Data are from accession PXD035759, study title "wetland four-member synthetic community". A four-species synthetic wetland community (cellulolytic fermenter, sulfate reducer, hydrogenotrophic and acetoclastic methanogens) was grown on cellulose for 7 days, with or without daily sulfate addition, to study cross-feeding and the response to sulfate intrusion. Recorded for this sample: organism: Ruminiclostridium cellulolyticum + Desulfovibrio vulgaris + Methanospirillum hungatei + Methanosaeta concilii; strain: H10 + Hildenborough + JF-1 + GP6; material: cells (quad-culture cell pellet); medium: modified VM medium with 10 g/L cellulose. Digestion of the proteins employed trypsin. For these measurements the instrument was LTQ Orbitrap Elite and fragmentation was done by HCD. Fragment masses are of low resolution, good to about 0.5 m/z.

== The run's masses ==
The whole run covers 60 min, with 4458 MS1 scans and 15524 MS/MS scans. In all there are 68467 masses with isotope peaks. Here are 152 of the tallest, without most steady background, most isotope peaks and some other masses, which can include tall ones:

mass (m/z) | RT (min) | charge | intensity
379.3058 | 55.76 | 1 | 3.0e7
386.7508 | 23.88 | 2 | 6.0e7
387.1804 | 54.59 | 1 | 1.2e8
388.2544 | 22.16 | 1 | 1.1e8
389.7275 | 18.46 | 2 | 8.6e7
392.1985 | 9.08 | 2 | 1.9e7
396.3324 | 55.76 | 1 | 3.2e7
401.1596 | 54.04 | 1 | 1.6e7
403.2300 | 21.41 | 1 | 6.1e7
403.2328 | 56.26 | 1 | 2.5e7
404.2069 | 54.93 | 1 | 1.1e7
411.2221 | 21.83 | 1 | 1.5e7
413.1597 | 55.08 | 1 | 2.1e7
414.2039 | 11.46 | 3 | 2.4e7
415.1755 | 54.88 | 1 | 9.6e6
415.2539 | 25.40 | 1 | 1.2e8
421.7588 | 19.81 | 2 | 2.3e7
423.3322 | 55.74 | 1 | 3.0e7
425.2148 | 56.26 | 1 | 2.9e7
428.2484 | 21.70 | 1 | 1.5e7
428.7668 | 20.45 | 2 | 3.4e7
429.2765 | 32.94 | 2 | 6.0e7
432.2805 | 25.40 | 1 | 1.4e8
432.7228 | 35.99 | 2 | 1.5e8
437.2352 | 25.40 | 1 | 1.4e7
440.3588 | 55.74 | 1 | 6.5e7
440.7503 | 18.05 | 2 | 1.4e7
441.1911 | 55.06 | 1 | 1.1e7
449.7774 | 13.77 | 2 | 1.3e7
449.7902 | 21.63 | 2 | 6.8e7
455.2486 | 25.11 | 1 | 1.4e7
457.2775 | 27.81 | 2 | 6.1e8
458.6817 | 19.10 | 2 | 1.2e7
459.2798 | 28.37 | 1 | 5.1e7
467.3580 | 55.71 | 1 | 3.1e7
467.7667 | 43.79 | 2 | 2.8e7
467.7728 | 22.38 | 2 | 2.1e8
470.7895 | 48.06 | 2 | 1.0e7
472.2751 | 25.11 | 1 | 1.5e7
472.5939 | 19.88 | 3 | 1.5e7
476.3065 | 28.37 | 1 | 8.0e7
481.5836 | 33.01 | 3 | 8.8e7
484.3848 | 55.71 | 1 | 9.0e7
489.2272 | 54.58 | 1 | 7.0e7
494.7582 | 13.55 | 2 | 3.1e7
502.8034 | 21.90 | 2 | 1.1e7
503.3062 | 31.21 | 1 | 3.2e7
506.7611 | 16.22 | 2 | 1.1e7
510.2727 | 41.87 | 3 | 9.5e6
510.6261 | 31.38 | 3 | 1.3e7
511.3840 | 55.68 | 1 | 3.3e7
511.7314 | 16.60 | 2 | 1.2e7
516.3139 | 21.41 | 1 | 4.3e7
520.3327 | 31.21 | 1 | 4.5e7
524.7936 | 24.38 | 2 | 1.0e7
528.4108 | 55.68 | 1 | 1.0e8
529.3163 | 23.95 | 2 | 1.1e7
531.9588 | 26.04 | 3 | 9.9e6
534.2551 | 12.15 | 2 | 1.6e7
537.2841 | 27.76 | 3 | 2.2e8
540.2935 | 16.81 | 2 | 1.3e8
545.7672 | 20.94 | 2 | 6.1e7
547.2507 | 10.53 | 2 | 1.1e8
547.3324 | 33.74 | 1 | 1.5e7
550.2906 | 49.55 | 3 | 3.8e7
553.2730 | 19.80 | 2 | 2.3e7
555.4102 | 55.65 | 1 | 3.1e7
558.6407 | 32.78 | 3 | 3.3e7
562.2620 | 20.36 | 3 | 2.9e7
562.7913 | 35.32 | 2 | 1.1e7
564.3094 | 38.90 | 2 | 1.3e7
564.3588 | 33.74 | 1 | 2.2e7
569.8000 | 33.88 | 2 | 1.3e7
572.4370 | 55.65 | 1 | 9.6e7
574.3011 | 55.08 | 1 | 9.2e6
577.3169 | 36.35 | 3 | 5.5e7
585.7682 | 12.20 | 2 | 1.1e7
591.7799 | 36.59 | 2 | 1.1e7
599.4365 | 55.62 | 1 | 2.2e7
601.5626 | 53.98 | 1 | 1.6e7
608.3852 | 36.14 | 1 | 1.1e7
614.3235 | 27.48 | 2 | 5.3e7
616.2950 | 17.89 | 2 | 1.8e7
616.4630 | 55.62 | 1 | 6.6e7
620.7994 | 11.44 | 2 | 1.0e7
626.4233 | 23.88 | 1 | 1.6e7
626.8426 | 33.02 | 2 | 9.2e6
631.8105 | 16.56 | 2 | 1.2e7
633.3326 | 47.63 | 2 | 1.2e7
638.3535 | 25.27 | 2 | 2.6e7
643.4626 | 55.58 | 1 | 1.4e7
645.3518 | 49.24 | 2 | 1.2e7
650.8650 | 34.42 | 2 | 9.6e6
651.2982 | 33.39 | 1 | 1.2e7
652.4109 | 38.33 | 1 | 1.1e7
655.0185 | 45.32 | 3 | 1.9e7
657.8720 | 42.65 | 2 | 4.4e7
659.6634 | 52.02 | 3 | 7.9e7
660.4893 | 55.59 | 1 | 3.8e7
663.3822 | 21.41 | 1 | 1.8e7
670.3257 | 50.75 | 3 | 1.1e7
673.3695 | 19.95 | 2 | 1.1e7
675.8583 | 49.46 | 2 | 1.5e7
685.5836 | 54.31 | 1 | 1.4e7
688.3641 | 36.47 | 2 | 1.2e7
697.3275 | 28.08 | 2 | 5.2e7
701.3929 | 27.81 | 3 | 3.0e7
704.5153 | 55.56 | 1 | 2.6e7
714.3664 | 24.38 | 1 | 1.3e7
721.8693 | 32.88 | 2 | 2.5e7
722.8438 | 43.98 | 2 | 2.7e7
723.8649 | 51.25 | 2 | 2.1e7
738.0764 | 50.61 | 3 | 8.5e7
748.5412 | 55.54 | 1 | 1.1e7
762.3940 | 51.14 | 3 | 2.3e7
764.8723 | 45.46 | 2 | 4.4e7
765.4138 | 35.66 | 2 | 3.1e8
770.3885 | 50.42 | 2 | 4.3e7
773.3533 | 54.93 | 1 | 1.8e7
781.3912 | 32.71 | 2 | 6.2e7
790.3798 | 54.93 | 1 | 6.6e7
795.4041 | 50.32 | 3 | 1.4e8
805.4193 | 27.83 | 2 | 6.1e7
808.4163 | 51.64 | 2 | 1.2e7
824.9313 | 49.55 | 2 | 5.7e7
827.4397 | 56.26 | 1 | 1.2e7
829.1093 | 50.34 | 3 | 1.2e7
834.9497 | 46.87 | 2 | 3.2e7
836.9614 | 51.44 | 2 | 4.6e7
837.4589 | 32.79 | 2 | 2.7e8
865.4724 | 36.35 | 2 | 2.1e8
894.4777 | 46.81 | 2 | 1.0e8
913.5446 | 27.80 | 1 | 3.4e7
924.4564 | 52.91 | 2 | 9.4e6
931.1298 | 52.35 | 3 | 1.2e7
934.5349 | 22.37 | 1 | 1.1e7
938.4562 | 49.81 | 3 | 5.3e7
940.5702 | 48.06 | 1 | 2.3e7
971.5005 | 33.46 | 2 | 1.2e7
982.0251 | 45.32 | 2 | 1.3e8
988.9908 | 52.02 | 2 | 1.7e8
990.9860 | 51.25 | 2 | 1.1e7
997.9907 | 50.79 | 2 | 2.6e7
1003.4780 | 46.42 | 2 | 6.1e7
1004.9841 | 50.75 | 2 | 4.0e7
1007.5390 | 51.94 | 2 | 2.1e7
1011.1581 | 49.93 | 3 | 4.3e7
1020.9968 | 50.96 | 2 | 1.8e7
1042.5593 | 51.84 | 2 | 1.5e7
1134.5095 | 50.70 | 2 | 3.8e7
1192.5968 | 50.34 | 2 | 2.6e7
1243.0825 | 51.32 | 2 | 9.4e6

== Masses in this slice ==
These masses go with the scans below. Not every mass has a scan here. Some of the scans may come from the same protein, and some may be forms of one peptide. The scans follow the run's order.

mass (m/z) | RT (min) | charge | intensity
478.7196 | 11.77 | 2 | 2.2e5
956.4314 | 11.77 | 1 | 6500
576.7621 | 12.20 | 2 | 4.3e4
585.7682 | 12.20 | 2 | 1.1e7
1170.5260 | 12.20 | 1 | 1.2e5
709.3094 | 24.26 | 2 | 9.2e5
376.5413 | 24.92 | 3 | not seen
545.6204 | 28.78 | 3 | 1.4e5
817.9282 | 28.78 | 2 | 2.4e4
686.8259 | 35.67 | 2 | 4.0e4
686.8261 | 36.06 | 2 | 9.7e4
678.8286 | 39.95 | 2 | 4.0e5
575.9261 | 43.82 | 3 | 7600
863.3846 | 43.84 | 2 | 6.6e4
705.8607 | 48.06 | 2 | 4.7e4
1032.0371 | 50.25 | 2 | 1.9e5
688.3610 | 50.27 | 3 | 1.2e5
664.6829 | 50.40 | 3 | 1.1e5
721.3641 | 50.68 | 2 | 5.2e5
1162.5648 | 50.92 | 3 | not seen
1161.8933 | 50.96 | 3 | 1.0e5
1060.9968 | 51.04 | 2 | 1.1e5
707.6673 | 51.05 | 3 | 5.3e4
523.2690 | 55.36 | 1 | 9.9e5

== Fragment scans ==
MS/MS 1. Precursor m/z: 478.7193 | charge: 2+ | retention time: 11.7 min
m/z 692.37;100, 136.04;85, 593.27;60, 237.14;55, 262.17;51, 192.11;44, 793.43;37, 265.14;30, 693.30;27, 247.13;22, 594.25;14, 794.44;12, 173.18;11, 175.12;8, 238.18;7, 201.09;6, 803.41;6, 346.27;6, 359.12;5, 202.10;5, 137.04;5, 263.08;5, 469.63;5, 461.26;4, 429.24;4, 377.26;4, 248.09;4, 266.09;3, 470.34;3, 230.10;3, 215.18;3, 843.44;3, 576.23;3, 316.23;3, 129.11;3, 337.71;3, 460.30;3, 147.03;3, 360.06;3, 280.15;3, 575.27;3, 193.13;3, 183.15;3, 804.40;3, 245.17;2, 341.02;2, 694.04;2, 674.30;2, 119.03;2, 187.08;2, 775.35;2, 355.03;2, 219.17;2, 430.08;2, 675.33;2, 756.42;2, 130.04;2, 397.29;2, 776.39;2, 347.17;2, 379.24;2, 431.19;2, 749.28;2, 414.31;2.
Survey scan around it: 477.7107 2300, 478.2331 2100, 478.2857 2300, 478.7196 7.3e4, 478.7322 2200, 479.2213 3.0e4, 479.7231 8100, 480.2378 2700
Rank 1: YTVDTDSR - confident
From: DUF4179 domain-containing protein (Ccel_2174, B8I483)
Peaks accounted for:
175.12	y1
237.14	a2
245.17	y2-17
247.13	b2-18
262.17	y2
265.14	b2
346.27	b3-18
377.26	y3
460.30	y4-18
575.27	y5-18
576.23	y5-17
593.27	y5
594.25	y5 iso1
674.30	y6-18
692.37	y6
693.30	y6 iso1
775.35	y7-18
793.43	y7
794.44	y7 iso1

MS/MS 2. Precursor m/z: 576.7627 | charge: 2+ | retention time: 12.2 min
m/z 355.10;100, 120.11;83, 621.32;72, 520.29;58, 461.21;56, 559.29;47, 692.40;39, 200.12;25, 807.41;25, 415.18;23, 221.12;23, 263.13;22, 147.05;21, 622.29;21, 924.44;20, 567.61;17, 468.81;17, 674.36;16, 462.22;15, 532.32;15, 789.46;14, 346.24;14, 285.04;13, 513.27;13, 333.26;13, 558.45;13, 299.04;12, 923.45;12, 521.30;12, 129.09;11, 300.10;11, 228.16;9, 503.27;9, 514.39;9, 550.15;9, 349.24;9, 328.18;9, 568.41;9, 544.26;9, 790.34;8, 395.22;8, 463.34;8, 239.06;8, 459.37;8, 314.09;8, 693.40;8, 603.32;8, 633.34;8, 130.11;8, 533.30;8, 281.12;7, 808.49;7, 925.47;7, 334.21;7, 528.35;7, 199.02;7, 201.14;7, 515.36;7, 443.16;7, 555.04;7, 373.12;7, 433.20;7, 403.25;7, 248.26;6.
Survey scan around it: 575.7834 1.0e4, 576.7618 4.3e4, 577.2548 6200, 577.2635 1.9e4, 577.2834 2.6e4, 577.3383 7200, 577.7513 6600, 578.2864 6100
Rank 1: E(-h2o)SFDATGNTTK - likely; ES(-h2o)FDATGNTTK - unlikely
From: Glucanase (Ccel_0737, B8I7V9)
Peaks accounted for under the best match:
120.11	F immonium
129.09	y1-18
147.05	y1
199.02	b2
248.26	y2
328.18	b3-18
346.24	b3
349.24	y3
433.20	a4
443.16	b4-18
461.21	b4
462.22	b4 iso1
503.27	y5-17
520.29	y5
532.32	b5
603.32	y6-18
621.32	y6
622.29	y6 iso1
633.34	b6
674.36	y7-18
692.40	y7
693.40	y7 iso1
807.41	y8
808.49	y8 iso1

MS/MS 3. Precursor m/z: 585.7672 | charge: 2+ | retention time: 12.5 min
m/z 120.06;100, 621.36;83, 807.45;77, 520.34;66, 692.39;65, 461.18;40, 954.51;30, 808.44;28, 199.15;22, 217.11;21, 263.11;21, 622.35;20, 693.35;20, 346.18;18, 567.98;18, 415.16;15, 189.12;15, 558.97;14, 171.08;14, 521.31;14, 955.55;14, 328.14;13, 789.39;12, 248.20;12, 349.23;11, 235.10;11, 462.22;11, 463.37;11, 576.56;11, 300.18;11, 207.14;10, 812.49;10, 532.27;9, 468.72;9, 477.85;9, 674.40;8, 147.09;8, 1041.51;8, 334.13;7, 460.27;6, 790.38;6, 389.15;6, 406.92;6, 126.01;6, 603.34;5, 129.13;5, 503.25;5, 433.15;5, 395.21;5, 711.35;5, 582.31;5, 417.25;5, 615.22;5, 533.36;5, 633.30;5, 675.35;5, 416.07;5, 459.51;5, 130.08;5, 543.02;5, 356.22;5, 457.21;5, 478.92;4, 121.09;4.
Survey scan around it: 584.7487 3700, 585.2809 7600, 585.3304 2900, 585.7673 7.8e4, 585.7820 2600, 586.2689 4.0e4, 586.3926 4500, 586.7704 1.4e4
Rank 1: ESFDATGNTTK - confident
From: Glucanase (Ccel_0737, B8I7V9)
Peaks accounted for:
120.06	F immonium
129.13	y1-18
147.09	y1
189.12	a2
199.15	b2-18
217.11	b2
248.20	y2
346.18	b3-18
349.23	y3
395.21	y8-18^2+
461.18	b4-18
462.22	b4-18 iso1
477.85	y9^2+
503.25	y5-17
520.34	y5
532.27	b5-18
603.34	y6-18
621.36	y6
622.35	y6 iso1
633.30	b6-18
674.40	y7-18
692.39	y7
693.35	y7 iso1
789.39	y8-18
807.45	y8
808.44	y8 iso1
954.51	y9
955.55	y9 iso1
1041.51	y10

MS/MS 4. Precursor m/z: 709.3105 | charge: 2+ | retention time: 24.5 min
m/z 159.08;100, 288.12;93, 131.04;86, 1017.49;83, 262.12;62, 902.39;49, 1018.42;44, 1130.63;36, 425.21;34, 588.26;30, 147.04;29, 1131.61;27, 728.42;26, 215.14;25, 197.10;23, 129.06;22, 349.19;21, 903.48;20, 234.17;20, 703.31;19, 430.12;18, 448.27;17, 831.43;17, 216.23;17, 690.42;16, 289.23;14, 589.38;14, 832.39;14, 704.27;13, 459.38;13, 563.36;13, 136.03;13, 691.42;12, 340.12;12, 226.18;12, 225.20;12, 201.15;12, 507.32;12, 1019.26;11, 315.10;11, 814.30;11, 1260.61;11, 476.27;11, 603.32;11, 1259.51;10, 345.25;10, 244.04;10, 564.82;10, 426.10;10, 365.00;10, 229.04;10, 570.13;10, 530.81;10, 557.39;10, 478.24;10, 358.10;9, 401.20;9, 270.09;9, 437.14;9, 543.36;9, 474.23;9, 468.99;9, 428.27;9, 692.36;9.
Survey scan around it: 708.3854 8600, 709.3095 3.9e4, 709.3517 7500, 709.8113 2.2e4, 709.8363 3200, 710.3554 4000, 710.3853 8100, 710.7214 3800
Rank 1: SAEIDAQDYYDK - confident
From: V-type ATP synthase subunit H (atpH, F4BZ08, Methanothrix soehngenii)
Peaks accounted for:
129.06	y1-18
131.04	a2
136.03	Y immonium
147.04	y1
159.08	b2
262.12	y2
270.09	b3-18
288.12	b3
401.20	b4
425.21	y3
426.10	y3 iso1
588.26	y4
589.38	y4 iso1
703.31	y5
814.30	y6-17
831.43	y6
902.39	y7
903.48	y7 iso1
1017.49	y8
1018.42	y8 iso1
1130.63	y9
1131.61	y9 iso1
1259.51	y10

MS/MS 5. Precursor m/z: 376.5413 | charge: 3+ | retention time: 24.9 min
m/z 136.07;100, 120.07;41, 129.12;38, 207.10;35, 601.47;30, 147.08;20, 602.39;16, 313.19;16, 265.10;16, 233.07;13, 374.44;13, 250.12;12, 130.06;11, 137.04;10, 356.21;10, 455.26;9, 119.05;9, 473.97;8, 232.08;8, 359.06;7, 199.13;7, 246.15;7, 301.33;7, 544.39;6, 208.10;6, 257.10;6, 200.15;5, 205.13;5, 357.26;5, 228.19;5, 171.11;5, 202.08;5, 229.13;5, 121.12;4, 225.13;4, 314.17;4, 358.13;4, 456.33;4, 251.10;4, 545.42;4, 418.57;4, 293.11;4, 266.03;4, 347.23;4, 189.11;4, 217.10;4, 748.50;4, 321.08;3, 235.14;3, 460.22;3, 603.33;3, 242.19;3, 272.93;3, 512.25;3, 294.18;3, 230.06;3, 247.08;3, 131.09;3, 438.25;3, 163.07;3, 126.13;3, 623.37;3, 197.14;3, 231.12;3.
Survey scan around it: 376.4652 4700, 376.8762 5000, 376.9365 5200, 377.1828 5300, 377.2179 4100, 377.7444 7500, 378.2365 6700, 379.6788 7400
Rank 1: YESFGGIKVK - confident
From: Phosphoglucomutase (Ccel_1417, B8I1H3)
Peaks accounted for:
120.07	F immonium
129.12	y1-18
136.07	Y immonium
147.08	y1
228.19	y2-18
246.15	y2
265.10	a2
293.11	b2
301.33	y6^2+
356.21	y3-18
374.44	y3 or y7^2+
544.39	y5
601.47	y6
602.39	y6 iso1
748.50	y7

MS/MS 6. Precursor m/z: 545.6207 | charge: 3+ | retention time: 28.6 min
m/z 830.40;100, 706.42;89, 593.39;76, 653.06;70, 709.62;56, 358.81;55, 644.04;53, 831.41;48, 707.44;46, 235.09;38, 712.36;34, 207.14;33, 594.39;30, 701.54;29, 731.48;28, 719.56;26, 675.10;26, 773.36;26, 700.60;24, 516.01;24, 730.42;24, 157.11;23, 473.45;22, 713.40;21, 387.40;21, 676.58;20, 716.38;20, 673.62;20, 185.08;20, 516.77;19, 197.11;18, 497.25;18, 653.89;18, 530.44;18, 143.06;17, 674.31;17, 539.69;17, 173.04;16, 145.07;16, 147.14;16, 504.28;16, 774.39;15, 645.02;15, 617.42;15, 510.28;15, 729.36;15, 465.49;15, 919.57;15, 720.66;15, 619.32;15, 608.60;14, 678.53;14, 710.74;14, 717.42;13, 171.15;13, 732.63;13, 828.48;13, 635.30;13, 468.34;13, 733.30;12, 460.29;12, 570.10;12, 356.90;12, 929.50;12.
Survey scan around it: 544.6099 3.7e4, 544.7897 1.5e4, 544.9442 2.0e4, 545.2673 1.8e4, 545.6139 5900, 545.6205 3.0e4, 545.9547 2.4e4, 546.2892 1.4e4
Rank 1: HLLTGALVGGPDQNDK - confident
From: Glucanase (Ccel_0737, B8I7V9)
Peaks accounted for:
147.14	y1
358.81	y6^2+
387.40	y7^2+
460.29	b10^2+
465.49	y9^2+ or b4
504.28	y4
593.39	b6
594.39	b6 iso1
619.32	y5
678.53	b14-18^2+ or a7
706.42	b7
707.44	b7 iso1
716.38	y6
773.36	y7
774.39	y7 iso1
830.40	y8
831.41	y8 iso1
919.57	b10
929.50	y9

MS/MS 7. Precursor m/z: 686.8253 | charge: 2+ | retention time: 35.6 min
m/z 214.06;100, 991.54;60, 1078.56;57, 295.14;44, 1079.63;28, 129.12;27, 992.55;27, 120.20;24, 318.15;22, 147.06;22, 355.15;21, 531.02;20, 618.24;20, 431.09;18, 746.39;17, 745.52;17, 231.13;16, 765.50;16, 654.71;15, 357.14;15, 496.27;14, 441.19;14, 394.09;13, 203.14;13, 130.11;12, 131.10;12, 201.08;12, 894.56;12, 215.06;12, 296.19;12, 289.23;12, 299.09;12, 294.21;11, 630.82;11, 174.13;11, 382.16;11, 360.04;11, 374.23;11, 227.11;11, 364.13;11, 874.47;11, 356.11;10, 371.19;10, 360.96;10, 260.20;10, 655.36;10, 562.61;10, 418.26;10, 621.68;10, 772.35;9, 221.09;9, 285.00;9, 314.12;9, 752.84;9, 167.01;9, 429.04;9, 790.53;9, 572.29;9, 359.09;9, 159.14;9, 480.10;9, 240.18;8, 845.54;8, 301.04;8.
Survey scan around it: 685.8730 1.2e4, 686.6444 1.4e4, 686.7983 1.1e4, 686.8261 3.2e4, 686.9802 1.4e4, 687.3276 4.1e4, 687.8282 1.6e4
Rank 1: FM(ox)SPEFSLEAAK - confident
From: Phosphoglucomutase (Ccel_1417, B8I1H3)
Peaks accounted for:
129.12	y1-18
147.06	y1
289.23	y3
295.14	b2
364.13	b3-18
382.16	b3
418.26	y4
496.27	y9^2+
618.24	y6
765.50	y7
894.56	y8
991.54	y9
992.55	y9 iso1
1078.56	y10
1079.63	y10 iso1

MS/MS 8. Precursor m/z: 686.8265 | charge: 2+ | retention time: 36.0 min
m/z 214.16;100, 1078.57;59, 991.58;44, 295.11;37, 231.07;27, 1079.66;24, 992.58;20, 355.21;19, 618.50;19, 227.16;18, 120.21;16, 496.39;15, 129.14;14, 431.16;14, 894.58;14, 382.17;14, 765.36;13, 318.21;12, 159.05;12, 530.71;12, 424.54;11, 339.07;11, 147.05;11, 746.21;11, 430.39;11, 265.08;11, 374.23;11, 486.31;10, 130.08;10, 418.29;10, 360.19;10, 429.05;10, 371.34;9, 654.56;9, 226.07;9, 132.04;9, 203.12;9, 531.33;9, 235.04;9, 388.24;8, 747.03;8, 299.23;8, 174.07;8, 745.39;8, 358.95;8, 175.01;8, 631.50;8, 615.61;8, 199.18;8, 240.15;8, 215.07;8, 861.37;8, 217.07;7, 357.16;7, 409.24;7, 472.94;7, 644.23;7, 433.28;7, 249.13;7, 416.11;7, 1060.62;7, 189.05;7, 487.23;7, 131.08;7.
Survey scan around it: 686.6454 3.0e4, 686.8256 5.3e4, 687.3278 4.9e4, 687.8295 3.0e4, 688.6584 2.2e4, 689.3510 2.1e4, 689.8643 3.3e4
The same precursor as scan 7 and at about the same time. Shared peaks include scan 7's y1, y4, y6, y7, y8, y9, y9^2+ and y10.
Rank 1: FM(ox)SPEFSLEAAK - confident
From: Phosphoglucomutase (Ccel_1417, B8I1H3)
Peaks accounted for:
129.14	y1-18
147.05	y1
295.11	b2
382.17	b3
418.29	y4
496.39	y9^2+
531.33	y5
618.50	y6
765.36	y7
894.58	y8
991.58	y9
992.58	y9 iso1
1060.62	y10-18
1078.57	y10
1079.66	y10 iso1

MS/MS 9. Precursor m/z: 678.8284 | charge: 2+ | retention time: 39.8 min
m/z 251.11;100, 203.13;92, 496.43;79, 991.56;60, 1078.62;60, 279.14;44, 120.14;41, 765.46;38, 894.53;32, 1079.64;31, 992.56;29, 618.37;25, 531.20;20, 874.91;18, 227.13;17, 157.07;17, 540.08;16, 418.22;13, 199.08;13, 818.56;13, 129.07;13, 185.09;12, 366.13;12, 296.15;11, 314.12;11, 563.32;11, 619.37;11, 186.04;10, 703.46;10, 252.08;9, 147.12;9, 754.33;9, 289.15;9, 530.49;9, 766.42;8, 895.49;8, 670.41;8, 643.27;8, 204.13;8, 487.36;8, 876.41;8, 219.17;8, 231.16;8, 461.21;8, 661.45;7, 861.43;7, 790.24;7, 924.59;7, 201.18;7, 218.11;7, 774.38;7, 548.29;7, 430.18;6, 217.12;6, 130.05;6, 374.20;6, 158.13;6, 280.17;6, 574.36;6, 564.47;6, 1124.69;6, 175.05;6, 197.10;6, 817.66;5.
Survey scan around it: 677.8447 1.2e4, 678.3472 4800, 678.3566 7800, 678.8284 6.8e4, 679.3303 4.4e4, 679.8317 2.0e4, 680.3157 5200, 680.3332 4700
Against scan 7, the neutral mass is about 15.99 Da lighter. The peaks in common include that scan's y3, y4, y6, y7, y8, y9, y9^2+ and y10. Moved by the same mass: that scan's b2 to 279.14, b3 to 366.13.
Rank 1: FMSPEFSLEAAK - confident
From: Phosphoglucomutase (Ccel_1417, B8I1H3)
Peaks accounted for:
129.07	y1-18
147.12	y1
201.18	y2-17
218.11	y2
251.11	a2
279.14	b2
289.15	y3
366.13	b3
374.20	y7-18^2+
418.22	y4
487.36	y9-18^2+
496.43	y9^2+
531.20	y5
540.08	y10^2+
574.36	b5-18
618.37	y6
619.37	y6 iso1
765.46	y7
766.42	y7 iso1
876.41	y8-18
894.53	y8
895.49	y8 iso1
991.56	y9
992.56	y9 iso1
1078.62	y10
1079.64	y10 iso1

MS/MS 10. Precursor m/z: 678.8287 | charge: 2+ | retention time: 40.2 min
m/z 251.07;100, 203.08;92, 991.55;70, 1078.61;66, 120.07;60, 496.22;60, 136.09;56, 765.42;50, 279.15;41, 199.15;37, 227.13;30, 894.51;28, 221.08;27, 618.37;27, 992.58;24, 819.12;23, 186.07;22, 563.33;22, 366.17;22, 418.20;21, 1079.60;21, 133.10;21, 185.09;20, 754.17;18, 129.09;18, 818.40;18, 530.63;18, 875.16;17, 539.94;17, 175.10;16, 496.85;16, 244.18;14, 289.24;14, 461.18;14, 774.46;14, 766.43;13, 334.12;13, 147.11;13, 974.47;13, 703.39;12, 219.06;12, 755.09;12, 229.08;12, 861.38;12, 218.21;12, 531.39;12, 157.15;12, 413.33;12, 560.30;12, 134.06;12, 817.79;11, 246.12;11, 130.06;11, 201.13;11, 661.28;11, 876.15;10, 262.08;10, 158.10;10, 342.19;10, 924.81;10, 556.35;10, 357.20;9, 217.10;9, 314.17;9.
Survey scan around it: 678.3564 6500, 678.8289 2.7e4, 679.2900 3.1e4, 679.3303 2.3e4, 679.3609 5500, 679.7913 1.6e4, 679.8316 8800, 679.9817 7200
The same precursor as scan 9 and at about the same time. The peaks in common include scan 9's y5, y6, y7, y8, y9, y9^2+, y10 and y10^2+.
Rank 1: FMSPEFSLEAAK - confident
From: Phosphoglucomutase (Ccel_1417, B8I1H3)
Peaks accounted for:
129.09	y1-18
147.11	y1
201.13	y2-17
218.21	y2
251.07	a2
279.15	b2
289.24	y3
366.17	b3
418.20	y4
496.22	y9^2+
531.39	y5
539.94	y10^2+
618.37	y6
765.42	y7
766.43	y7 iso1
894.51	y8
974.47	y9-17
991.55	y9
992.58	y9 iso1
1078.61	y10
1079.60	y10 iso1

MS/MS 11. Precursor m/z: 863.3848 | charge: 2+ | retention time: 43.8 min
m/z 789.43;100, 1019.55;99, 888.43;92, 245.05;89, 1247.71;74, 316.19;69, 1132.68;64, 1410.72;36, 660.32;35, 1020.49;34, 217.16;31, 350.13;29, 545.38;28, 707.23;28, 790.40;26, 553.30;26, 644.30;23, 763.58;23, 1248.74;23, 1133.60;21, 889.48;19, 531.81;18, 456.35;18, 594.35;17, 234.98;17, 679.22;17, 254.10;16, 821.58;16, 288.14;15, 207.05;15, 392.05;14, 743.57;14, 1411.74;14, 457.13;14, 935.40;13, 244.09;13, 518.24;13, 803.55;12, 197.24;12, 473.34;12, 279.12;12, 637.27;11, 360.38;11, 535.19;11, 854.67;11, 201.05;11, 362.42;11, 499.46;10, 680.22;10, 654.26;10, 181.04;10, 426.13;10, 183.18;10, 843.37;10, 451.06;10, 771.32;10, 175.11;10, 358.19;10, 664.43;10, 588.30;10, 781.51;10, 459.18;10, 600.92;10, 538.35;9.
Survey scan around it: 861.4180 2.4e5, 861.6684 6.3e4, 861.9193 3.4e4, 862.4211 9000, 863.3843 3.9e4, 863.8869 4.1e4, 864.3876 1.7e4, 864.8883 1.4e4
Rank 1: DEAYDLMVEDQELR - confident
From: Putative RNA methylase (Ccel_2429, B8I5M3)
Peaks accounted for:
175.11	y1
217.16	a2
245.05	b2
288.14	a3 or y2
316.19	b3
545.38	y4
594.35	b5
660.32	y5
679.22	a6
707.23	b6
789.43	y6
790.40	y6 iso1
854.67	p-18^2+
888.43	y7
889.48	y7 iso1
1019.55	y8
1020.49	y8 iso1
1132.68	y9
1133.60	y9 iso1
1247.71	y10
1248.74	y10 iso1
1410.72	y11
1411.74	y11 iso1

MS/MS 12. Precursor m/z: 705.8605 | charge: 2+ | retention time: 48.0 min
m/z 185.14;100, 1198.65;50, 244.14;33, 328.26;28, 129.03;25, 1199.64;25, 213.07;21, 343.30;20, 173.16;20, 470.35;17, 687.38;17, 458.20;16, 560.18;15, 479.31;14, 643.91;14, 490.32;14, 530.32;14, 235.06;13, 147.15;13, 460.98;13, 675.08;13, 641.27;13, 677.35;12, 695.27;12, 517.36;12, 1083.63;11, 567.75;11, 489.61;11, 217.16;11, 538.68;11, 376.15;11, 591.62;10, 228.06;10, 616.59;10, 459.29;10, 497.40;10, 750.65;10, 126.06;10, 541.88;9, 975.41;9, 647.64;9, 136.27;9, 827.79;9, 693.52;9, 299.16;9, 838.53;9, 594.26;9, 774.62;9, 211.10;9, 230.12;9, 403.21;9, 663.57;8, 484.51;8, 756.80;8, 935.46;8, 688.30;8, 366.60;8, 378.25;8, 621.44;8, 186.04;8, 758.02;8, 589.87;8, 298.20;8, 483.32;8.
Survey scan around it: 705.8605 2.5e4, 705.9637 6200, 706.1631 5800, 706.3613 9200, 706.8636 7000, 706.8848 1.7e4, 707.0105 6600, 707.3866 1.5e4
Rank 1: VIDFN(deam)SLYDVPK - probable
From: Heat shock protein, Hsp20 family (DVU_2441, Q729B1, Nitratidesulfovibrio vulgaris)
Peaks accounted for:
147.15	y1
185.14	a2
213.07	b2
244.14	y2
328.26	b3
343.30	y3
458.20	y4
621.44	y5
677.35	b6
935.46	b8-18
1083.63	y9
1198.65	y10
1199.64	y10 iso1

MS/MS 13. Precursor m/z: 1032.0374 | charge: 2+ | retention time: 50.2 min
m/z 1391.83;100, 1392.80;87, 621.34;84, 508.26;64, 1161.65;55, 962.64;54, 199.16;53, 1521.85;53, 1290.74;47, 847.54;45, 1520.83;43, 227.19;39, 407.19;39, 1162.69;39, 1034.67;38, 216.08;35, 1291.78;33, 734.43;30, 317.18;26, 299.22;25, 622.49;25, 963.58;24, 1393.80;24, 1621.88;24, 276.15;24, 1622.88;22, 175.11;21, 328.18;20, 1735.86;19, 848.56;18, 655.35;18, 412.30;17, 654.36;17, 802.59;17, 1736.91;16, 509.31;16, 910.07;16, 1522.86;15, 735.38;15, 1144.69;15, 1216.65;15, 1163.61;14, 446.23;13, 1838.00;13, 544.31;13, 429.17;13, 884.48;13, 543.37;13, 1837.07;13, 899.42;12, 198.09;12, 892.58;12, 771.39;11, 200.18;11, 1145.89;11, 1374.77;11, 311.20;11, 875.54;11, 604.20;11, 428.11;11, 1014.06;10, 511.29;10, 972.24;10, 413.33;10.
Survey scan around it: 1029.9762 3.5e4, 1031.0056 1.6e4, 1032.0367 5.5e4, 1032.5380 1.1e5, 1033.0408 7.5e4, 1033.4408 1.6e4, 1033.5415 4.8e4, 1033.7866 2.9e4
Rank 1: ILTNTETEQADLILTMTR - confident
From: Protein tyrosine phosphatase (Ccel_0258, B8I565)
Peaks accounted for:
175.11	y1
199.16	a2
227.19	b2
276.15	y2
311.20	b3-17
328.18	b3
407.19	y3
508.26	y4
509.31	y4 iso1
543.37	b5
621.34	y5
622.49	y5 iso1
654.36	b6-18
655.35	b6-17
734.43	y6
735.38	y6 iso1
802.59	y14-18^2+
847.54	y7
848.56	y7 iso1
884.48	b8-18
910.07	y16-18^2+
962.64	y8
963.58	y8 iso1
1144.69	y10-17
1145.89	y10-17 iso1
1161.65	y10
1162.69	y10 iso1
1216.65	b11
1290.74	y11
1291.78	y11 iso1
1374.77	y12-17
1391.83	y12
1392.80	y12 iso1
1520.83	y13
1621.88	y14
1622.88	y14 iso1
1735.86	y15
1736.91	y15 iso1
1837.07	y16
1838.00	y16 iso1

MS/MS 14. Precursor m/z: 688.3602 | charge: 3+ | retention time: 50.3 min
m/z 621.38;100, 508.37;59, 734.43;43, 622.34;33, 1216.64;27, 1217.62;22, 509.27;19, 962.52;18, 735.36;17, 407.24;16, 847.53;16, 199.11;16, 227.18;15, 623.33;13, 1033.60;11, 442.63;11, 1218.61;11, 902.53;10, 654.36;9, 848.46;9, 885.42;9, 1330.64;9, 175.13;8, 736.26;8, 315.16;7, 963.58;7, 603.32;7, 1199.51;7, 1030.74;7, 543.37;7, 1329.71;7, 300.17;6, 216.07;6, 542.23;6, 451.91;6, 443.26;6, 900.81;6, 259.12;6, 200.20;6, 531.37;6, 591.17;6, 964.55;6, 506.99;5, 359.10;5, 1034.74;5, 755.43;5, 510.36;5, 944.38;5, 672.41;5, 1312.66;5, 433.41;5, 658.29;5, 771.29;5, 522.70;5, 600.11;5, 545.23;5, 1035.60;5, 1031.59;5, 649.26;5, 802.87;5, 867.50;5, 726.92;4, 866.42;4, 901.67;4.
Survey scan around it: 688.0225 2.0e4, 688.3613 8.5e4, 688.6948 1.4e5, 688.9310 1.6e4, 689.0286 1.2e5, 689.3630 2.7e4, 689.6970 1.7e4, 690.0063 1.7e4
Same neutral mass as scan 13, in a different charge state and at about the same time. The peaks in common include scan 13's b11, y1, y3, y4, y5, y6, y7 and y8.
Rank 1: ILTNTETEQADLILTMTR - confident
From: Protein tyrosine phosphatase (Ccel_0258, B8I565)
Peaks accounted for:
175.13	y1
199.11	a2
227.18	b2
259.12	y2-17
300.17	a3
407.24	y3
508.37	y4
509.27	y4 iso1
543.37	b5
603.32	y5-18
621.38	y5
622.34	y5 iso1
654.36	b6-18
672.41	b6
734.43	y6
735.36	y6 iso1
755.43	b7-18
847.53	y7
848.46	y7 iso1
885.42	b8-17 or b16-18^2+
902.53	b8
962.52	y8
963.58	y8 iso1
1033.60	y9
1034.74	y9 iso1
1216.64	b11
1217.62	b11 iso1
1312.66	b12-17
1329.71	b12

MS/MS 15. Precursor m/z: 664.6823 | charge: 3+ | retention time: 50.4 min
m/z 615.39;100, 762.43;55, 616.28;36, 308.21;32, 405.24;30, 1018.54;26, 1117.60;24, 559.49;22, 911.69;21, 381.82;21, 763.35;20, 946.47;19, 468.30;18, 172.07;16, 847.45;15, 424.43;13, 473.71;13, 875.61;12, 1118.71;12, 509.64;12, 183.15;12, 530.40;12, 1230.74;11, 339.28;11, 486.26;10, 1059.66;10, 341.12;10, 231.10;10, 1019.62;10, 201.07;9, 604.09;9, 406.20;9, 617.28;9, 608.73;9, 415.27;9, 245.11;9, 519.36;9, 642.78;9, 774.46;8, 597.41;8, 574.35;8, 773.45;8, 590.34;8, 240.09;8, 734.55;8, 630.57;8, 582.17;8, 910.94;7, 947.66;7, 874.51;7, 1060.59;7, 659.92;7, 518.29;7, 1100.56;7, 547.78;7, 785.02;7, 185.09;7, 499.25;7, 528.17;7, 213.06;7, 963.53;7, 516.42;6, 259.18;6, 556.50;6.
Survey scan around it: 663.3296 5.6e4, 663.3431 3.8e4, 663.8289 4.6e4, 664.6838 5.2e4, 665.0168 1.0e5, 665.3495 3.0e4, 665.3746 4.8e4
Rank 1: GNPNKYITEVLFPIKEE picked at isotope +1 - unlikely; LNDTMANDALRVIGVAYR - unlikely
From: Transcription activator effector binding (Ccel_3263, B8I0Z6), if the peptide is right
Peaks accounted for under the best match:
172.07	b2
259.18	y2-18
308.21	y5^2+
381.82	y6^2+
405.24	y3
406.20	y3 iso1
509.64	b9^2+
518.29	y4
597.41	y5-18
615.39	y5
616.28	y5 iso1
762.43	y6
763.35	y6 iso1
785.02	b14-18^2+
875.61	y7

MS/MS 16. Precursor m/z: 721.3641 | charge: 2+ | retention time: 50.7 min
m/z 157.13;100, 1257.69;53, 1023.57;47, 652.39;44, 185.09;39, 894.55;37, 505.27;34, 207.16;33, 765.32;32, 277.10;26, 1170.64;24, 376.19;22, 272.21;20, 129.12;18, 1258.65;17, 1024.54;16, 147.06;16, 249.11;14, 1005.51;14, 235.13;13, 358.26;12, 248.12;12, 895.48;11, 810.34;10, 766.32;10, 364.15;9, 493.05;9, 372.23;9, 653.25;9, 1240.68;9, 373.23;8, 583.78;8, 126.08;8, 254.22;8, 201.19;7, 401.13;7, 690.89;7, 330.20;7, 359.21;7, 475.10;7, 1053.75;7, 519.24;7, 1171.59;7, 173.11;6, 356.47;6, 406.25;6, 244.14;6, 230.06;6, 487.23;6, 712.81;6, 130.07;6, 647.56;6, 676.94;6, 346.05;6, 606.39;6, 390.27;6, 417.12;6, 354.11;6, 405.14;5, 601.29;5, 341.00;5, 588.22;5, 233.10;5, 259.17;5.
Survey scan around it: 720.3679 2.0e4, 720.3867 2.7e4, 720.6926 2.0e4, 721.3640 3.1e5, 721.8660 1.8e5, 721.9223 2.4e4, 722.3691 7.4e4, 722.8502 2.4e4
Rank 1: ALSFEELFEQTK - confident
From: Putative RNA methylase (Ccel_2429, B8I5M3)
Peaks accounted for:
129.12	y1-18
147.06	y1
157.13	a2
185.09	b2
230.06	y2-18
244.14	a3
248.12	y2
254.22	b3-18
272.21	b3
358.26	y3-18
376.19	y3
401.13	b4-18
487.23	y4-18
505.27	y4
652.39	y5
653.25	y5 iso1
765.32	y6
766.32	y6 iso1
894.55	y7
895.48	y7 iso1
1005.51	y8-18
1023.57	y8
1024.54	y8 iso1
1170.64	y9
1171.59	y9 iso1
1240.68	y10-17
1257.69	y10
1258.65	y10 iso1

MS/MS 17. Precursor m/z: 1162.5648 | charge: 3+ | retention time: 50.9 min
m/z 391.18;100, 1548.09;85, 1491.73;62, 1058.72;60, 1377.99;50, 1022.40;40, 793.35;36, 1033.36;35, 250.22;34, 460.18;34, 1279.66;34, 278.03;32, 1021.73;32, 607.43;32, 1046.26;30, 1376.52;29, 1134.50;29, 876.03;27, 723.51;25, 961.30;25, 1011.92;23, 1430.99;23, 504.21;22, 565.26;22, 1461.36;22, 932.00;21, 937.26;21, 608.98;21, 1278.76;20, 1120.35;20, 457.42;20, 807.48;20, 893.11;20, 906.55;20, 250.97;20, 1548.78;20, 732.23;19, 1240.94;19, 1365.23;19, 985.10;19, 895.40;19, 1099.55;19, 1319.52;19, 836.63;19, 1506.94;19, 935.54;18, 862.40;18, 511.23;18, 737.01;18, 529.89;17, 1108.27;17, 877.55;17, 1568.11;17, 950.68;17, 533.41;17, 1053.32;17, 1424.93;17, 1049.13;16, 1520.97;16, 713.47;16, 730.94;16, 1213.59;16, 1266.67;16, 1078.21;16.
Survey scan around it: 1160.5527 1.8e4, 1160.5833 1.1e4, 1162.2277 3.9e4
Rank 1: NYILTQNGNIDKNNADMNGDGSIDAIDFSLLK picked at isotope +2 - possible; NYILTQNGNIDKNNADMN(deam)GDGSIDAIDFSLLK picked at isotope +1 - unlikely; NYILTQN(deam)GNIDKNNADMNGDGSIDAIDFSLLK picked at isotope +1 - unlikely; NYILTQNGNIDKNN(deam)ADMNGDGSIDAIDFSLLK picked at isotope +1 - unlikely
From: Glucanase (Ccel_0737, B8I7V9), if the peptide is right
Peaks accounted for under the best match:
250.22	a2
278.03	b2
391.18	b3
460.18	y4
504.21	b4
511.23	y9^2+
607.43	y5
895.40	b16^2+
906.55	y8
1021.73	y9
1046.26	b19^2+
1134.50	y10
1278.76	y12
1319.52	y25^2+
1376.52	y26^2+ or y13-17

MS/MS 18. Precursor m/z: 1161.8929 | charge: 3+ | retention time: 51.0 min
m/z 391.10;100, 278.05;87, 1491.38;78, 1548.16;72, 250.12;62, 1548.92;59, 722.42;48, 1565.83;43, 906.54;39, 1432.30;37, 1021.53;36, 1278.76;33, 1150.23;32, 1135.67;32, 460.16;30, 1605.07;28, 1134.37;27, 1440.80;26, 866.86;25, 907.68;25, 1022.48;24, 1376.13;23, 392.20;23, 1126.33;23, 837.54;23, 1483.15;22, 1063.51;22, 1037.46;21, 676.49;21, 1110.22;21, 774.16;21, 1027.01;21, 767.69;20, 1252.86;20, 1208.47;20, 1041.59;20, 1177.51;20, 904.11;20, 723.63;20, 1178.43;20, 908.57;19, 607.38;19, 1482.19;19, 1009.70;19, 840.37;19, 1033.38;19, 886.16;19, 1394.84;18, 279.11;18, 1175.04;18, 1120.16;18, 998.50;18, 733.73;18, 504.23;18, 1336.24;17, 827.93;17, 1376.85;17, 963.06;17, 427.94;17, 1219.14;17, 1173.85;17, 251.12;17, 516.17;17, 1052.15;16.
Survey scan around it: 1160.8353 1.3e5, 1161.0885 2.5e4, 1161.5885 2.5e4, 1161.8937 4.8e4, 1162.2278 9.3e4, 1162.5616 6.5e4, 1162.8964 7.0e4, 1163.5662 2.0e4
Rank 1: NYILTQNGNIDKNNADMNGDGSIDAIDFSLLK - probable
From: Glucanase (Ccel_0737, B8I7V9)
Peaks accounted for:
250.12	a2
278.05	b2
391.10	b3
392.20	b3 iso1
460.16	y4
504.23	b4
607.38	y5
722.42	y6
837.54	b15^2+
906.54	y8
907.68	y8 iso1
998.50	y19^2+
1021.53	y9
1022.48	y9 iso1
1134.37	y10
1177.51	y22^2+
1278.76	y12
1376.13	y26^2+

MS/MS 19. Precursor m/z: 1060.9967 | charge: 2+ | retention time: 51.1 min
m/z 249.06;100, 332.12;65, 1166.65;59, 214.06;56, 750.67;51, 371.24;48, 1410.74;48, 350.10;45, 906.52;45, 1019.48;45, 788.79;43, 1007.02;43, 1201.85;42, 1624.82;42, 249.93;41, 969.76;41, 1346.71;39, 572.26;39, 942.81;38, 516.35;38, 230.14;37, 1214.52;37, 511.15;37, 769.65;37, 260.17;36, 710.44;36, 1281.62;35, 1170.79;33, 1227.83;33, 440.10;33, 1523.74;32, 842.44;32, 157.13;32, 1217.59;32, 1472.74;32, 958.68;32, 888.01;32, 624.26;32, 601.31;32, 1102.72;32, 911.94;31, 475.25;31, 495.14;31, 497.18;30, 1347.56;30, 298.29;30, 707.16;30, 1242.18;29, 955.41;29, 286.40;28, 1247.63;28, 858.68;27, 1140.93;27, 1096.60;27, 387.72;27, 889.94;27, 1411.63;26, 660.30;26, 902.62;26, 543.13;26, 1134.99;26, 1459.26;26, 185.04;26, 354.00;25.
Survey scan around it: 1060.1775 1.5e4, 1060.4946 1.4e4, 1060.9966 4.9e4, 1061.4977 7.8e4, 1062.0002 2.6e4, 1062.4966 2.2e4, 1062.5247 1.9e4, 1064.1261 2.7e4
Rank 1: TM(ox)TFTLEDFLDQM(ox)QQIK - confident
From: Signal recognition particle protein (ffh, B8I7T1)
Peaks accounted for:
249.06	b2
260.17	y2
332.12	b3-18
350.10	b3
497.18	b4
516.35	y4
906.52	y7
955.41	b8
1019.48	y8
1166.65	y9
1281.62	y10
1410.74	y11
1411.63	y11 iso1
1523.74	y12
1624.82	y13

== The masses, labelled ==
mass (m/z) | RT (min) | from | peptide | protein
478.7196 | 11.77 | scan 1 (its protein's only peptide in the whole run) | YTVDTDSR | DUF4179 domain-containing protein (B8I483) (rests on one peptide)
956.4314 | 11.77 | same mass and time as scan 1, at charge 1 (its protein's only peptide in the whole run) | YTVDTDSR | DUF4179 domain-containing protein (B8I483) (rests on one peptide)
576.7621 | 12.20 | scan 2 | E(-h2o)SFDATGNTTK (site uncertain) | Glucanase (B8I7V9)
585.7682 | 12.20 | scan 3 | ESFDATGNTTK | Glucanase (B8I7V9)
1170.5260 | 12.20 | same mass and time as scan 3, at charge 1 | ESFDATGNTTK | Glucanase (B8I7V9)
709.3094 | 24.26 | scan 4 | SAEIDAQDYYDK | atpH
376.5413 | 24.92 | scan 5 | YESFGGIKVK | Phosphoglucomutase (B8I1H3)
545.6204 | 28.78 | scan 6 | HLLTGALVGGPDQNDK | Glucanase (B8I7V9)
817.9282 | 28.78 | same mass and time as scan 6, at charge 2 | HLLTGALVGGPDQNDK | Glucanase (B8I7V9)
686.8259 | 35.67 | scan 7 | FM(ox)SPEFSLEAAK | Phosphoglucomutase (B8I1H3)
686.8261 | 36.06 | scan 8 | FM(ox)SPEFSLEAAK | Phosphoglucomutase (B8I1H3)
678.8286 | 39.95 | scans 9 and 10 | FMSPEFSLEAAK | Phosphoglucomutase (B8I1H3)
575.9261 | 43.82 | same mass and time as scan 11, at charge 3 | DEAYDLMVEDQELR | Putative RNA methylase (B8I5M3)
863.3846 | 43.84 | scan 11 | DEAYDLMVEDQELR | Putative RNA methylase (B8I5M3)
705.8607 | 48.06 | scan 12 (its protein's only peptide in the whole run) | VIDFN(deam)SLYDVPK | Heat shock protein, Hsp20 family (Q729B1) (rests on one peptide)
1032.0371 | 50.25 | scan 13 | ILTNTETEQADLILTMTR | Protein tyrosine phosphatase (B8I565)
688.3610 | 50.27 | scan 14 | ILTNTETEQADLILTMTR | Protein tyrosine phosphatase (B8I565)
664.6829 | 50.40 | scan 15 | GNPNKYITEVLFPIKEE picked at isotope +1 (only a guess) | Transcription activator effector binding (B8I0Z6), if the peptide is right
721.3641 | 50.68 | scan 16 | ALSFEELFEQTK | Putative RNA methylase (B8I5M3)
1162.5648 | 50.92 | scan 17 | NYILTQNGNIDKNNADMNGDGSIDAIDFSLLK picked at isotope +2 (only a guess) | Glucanase (B8I7V9), if the peptide is right
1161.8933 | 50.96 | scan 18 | NYILTQNGNIDKNNADMNGDGSIDAIDFSLLK | Glucanase (B8I7V9)
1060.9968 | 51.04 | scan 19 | TM(ox)TFTLEDFLDQM(ox)QQIK | ffh
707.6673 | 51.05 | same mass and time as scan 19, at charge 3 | TM(ox)TFTLEDFLDQM(ox)QQIK | ffh
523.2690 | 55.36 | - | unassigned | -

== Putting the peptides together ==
- Scans 2, 3, 6 and 18: 3 peptides of Glucanase (Ccel_0737, B8I7V9). These scans cover residues 113-123, 413-428 and 490-521 of its 526 residues. Scan 17 may belong here too.
- Scans 5, 7, 8, 9 and 10: 2 peptides of Phosphoglucomutase (Ccel_1417, B8I1H3). These scans cover residues 94-105 and 484-493 of its 576 residues.
- Scans 11 and 16: 2 peptides of Putative RNA methylase (Ccel_2429, B8I5M3). These scans cover residues 68-79 and 241-254 of its 384 residues.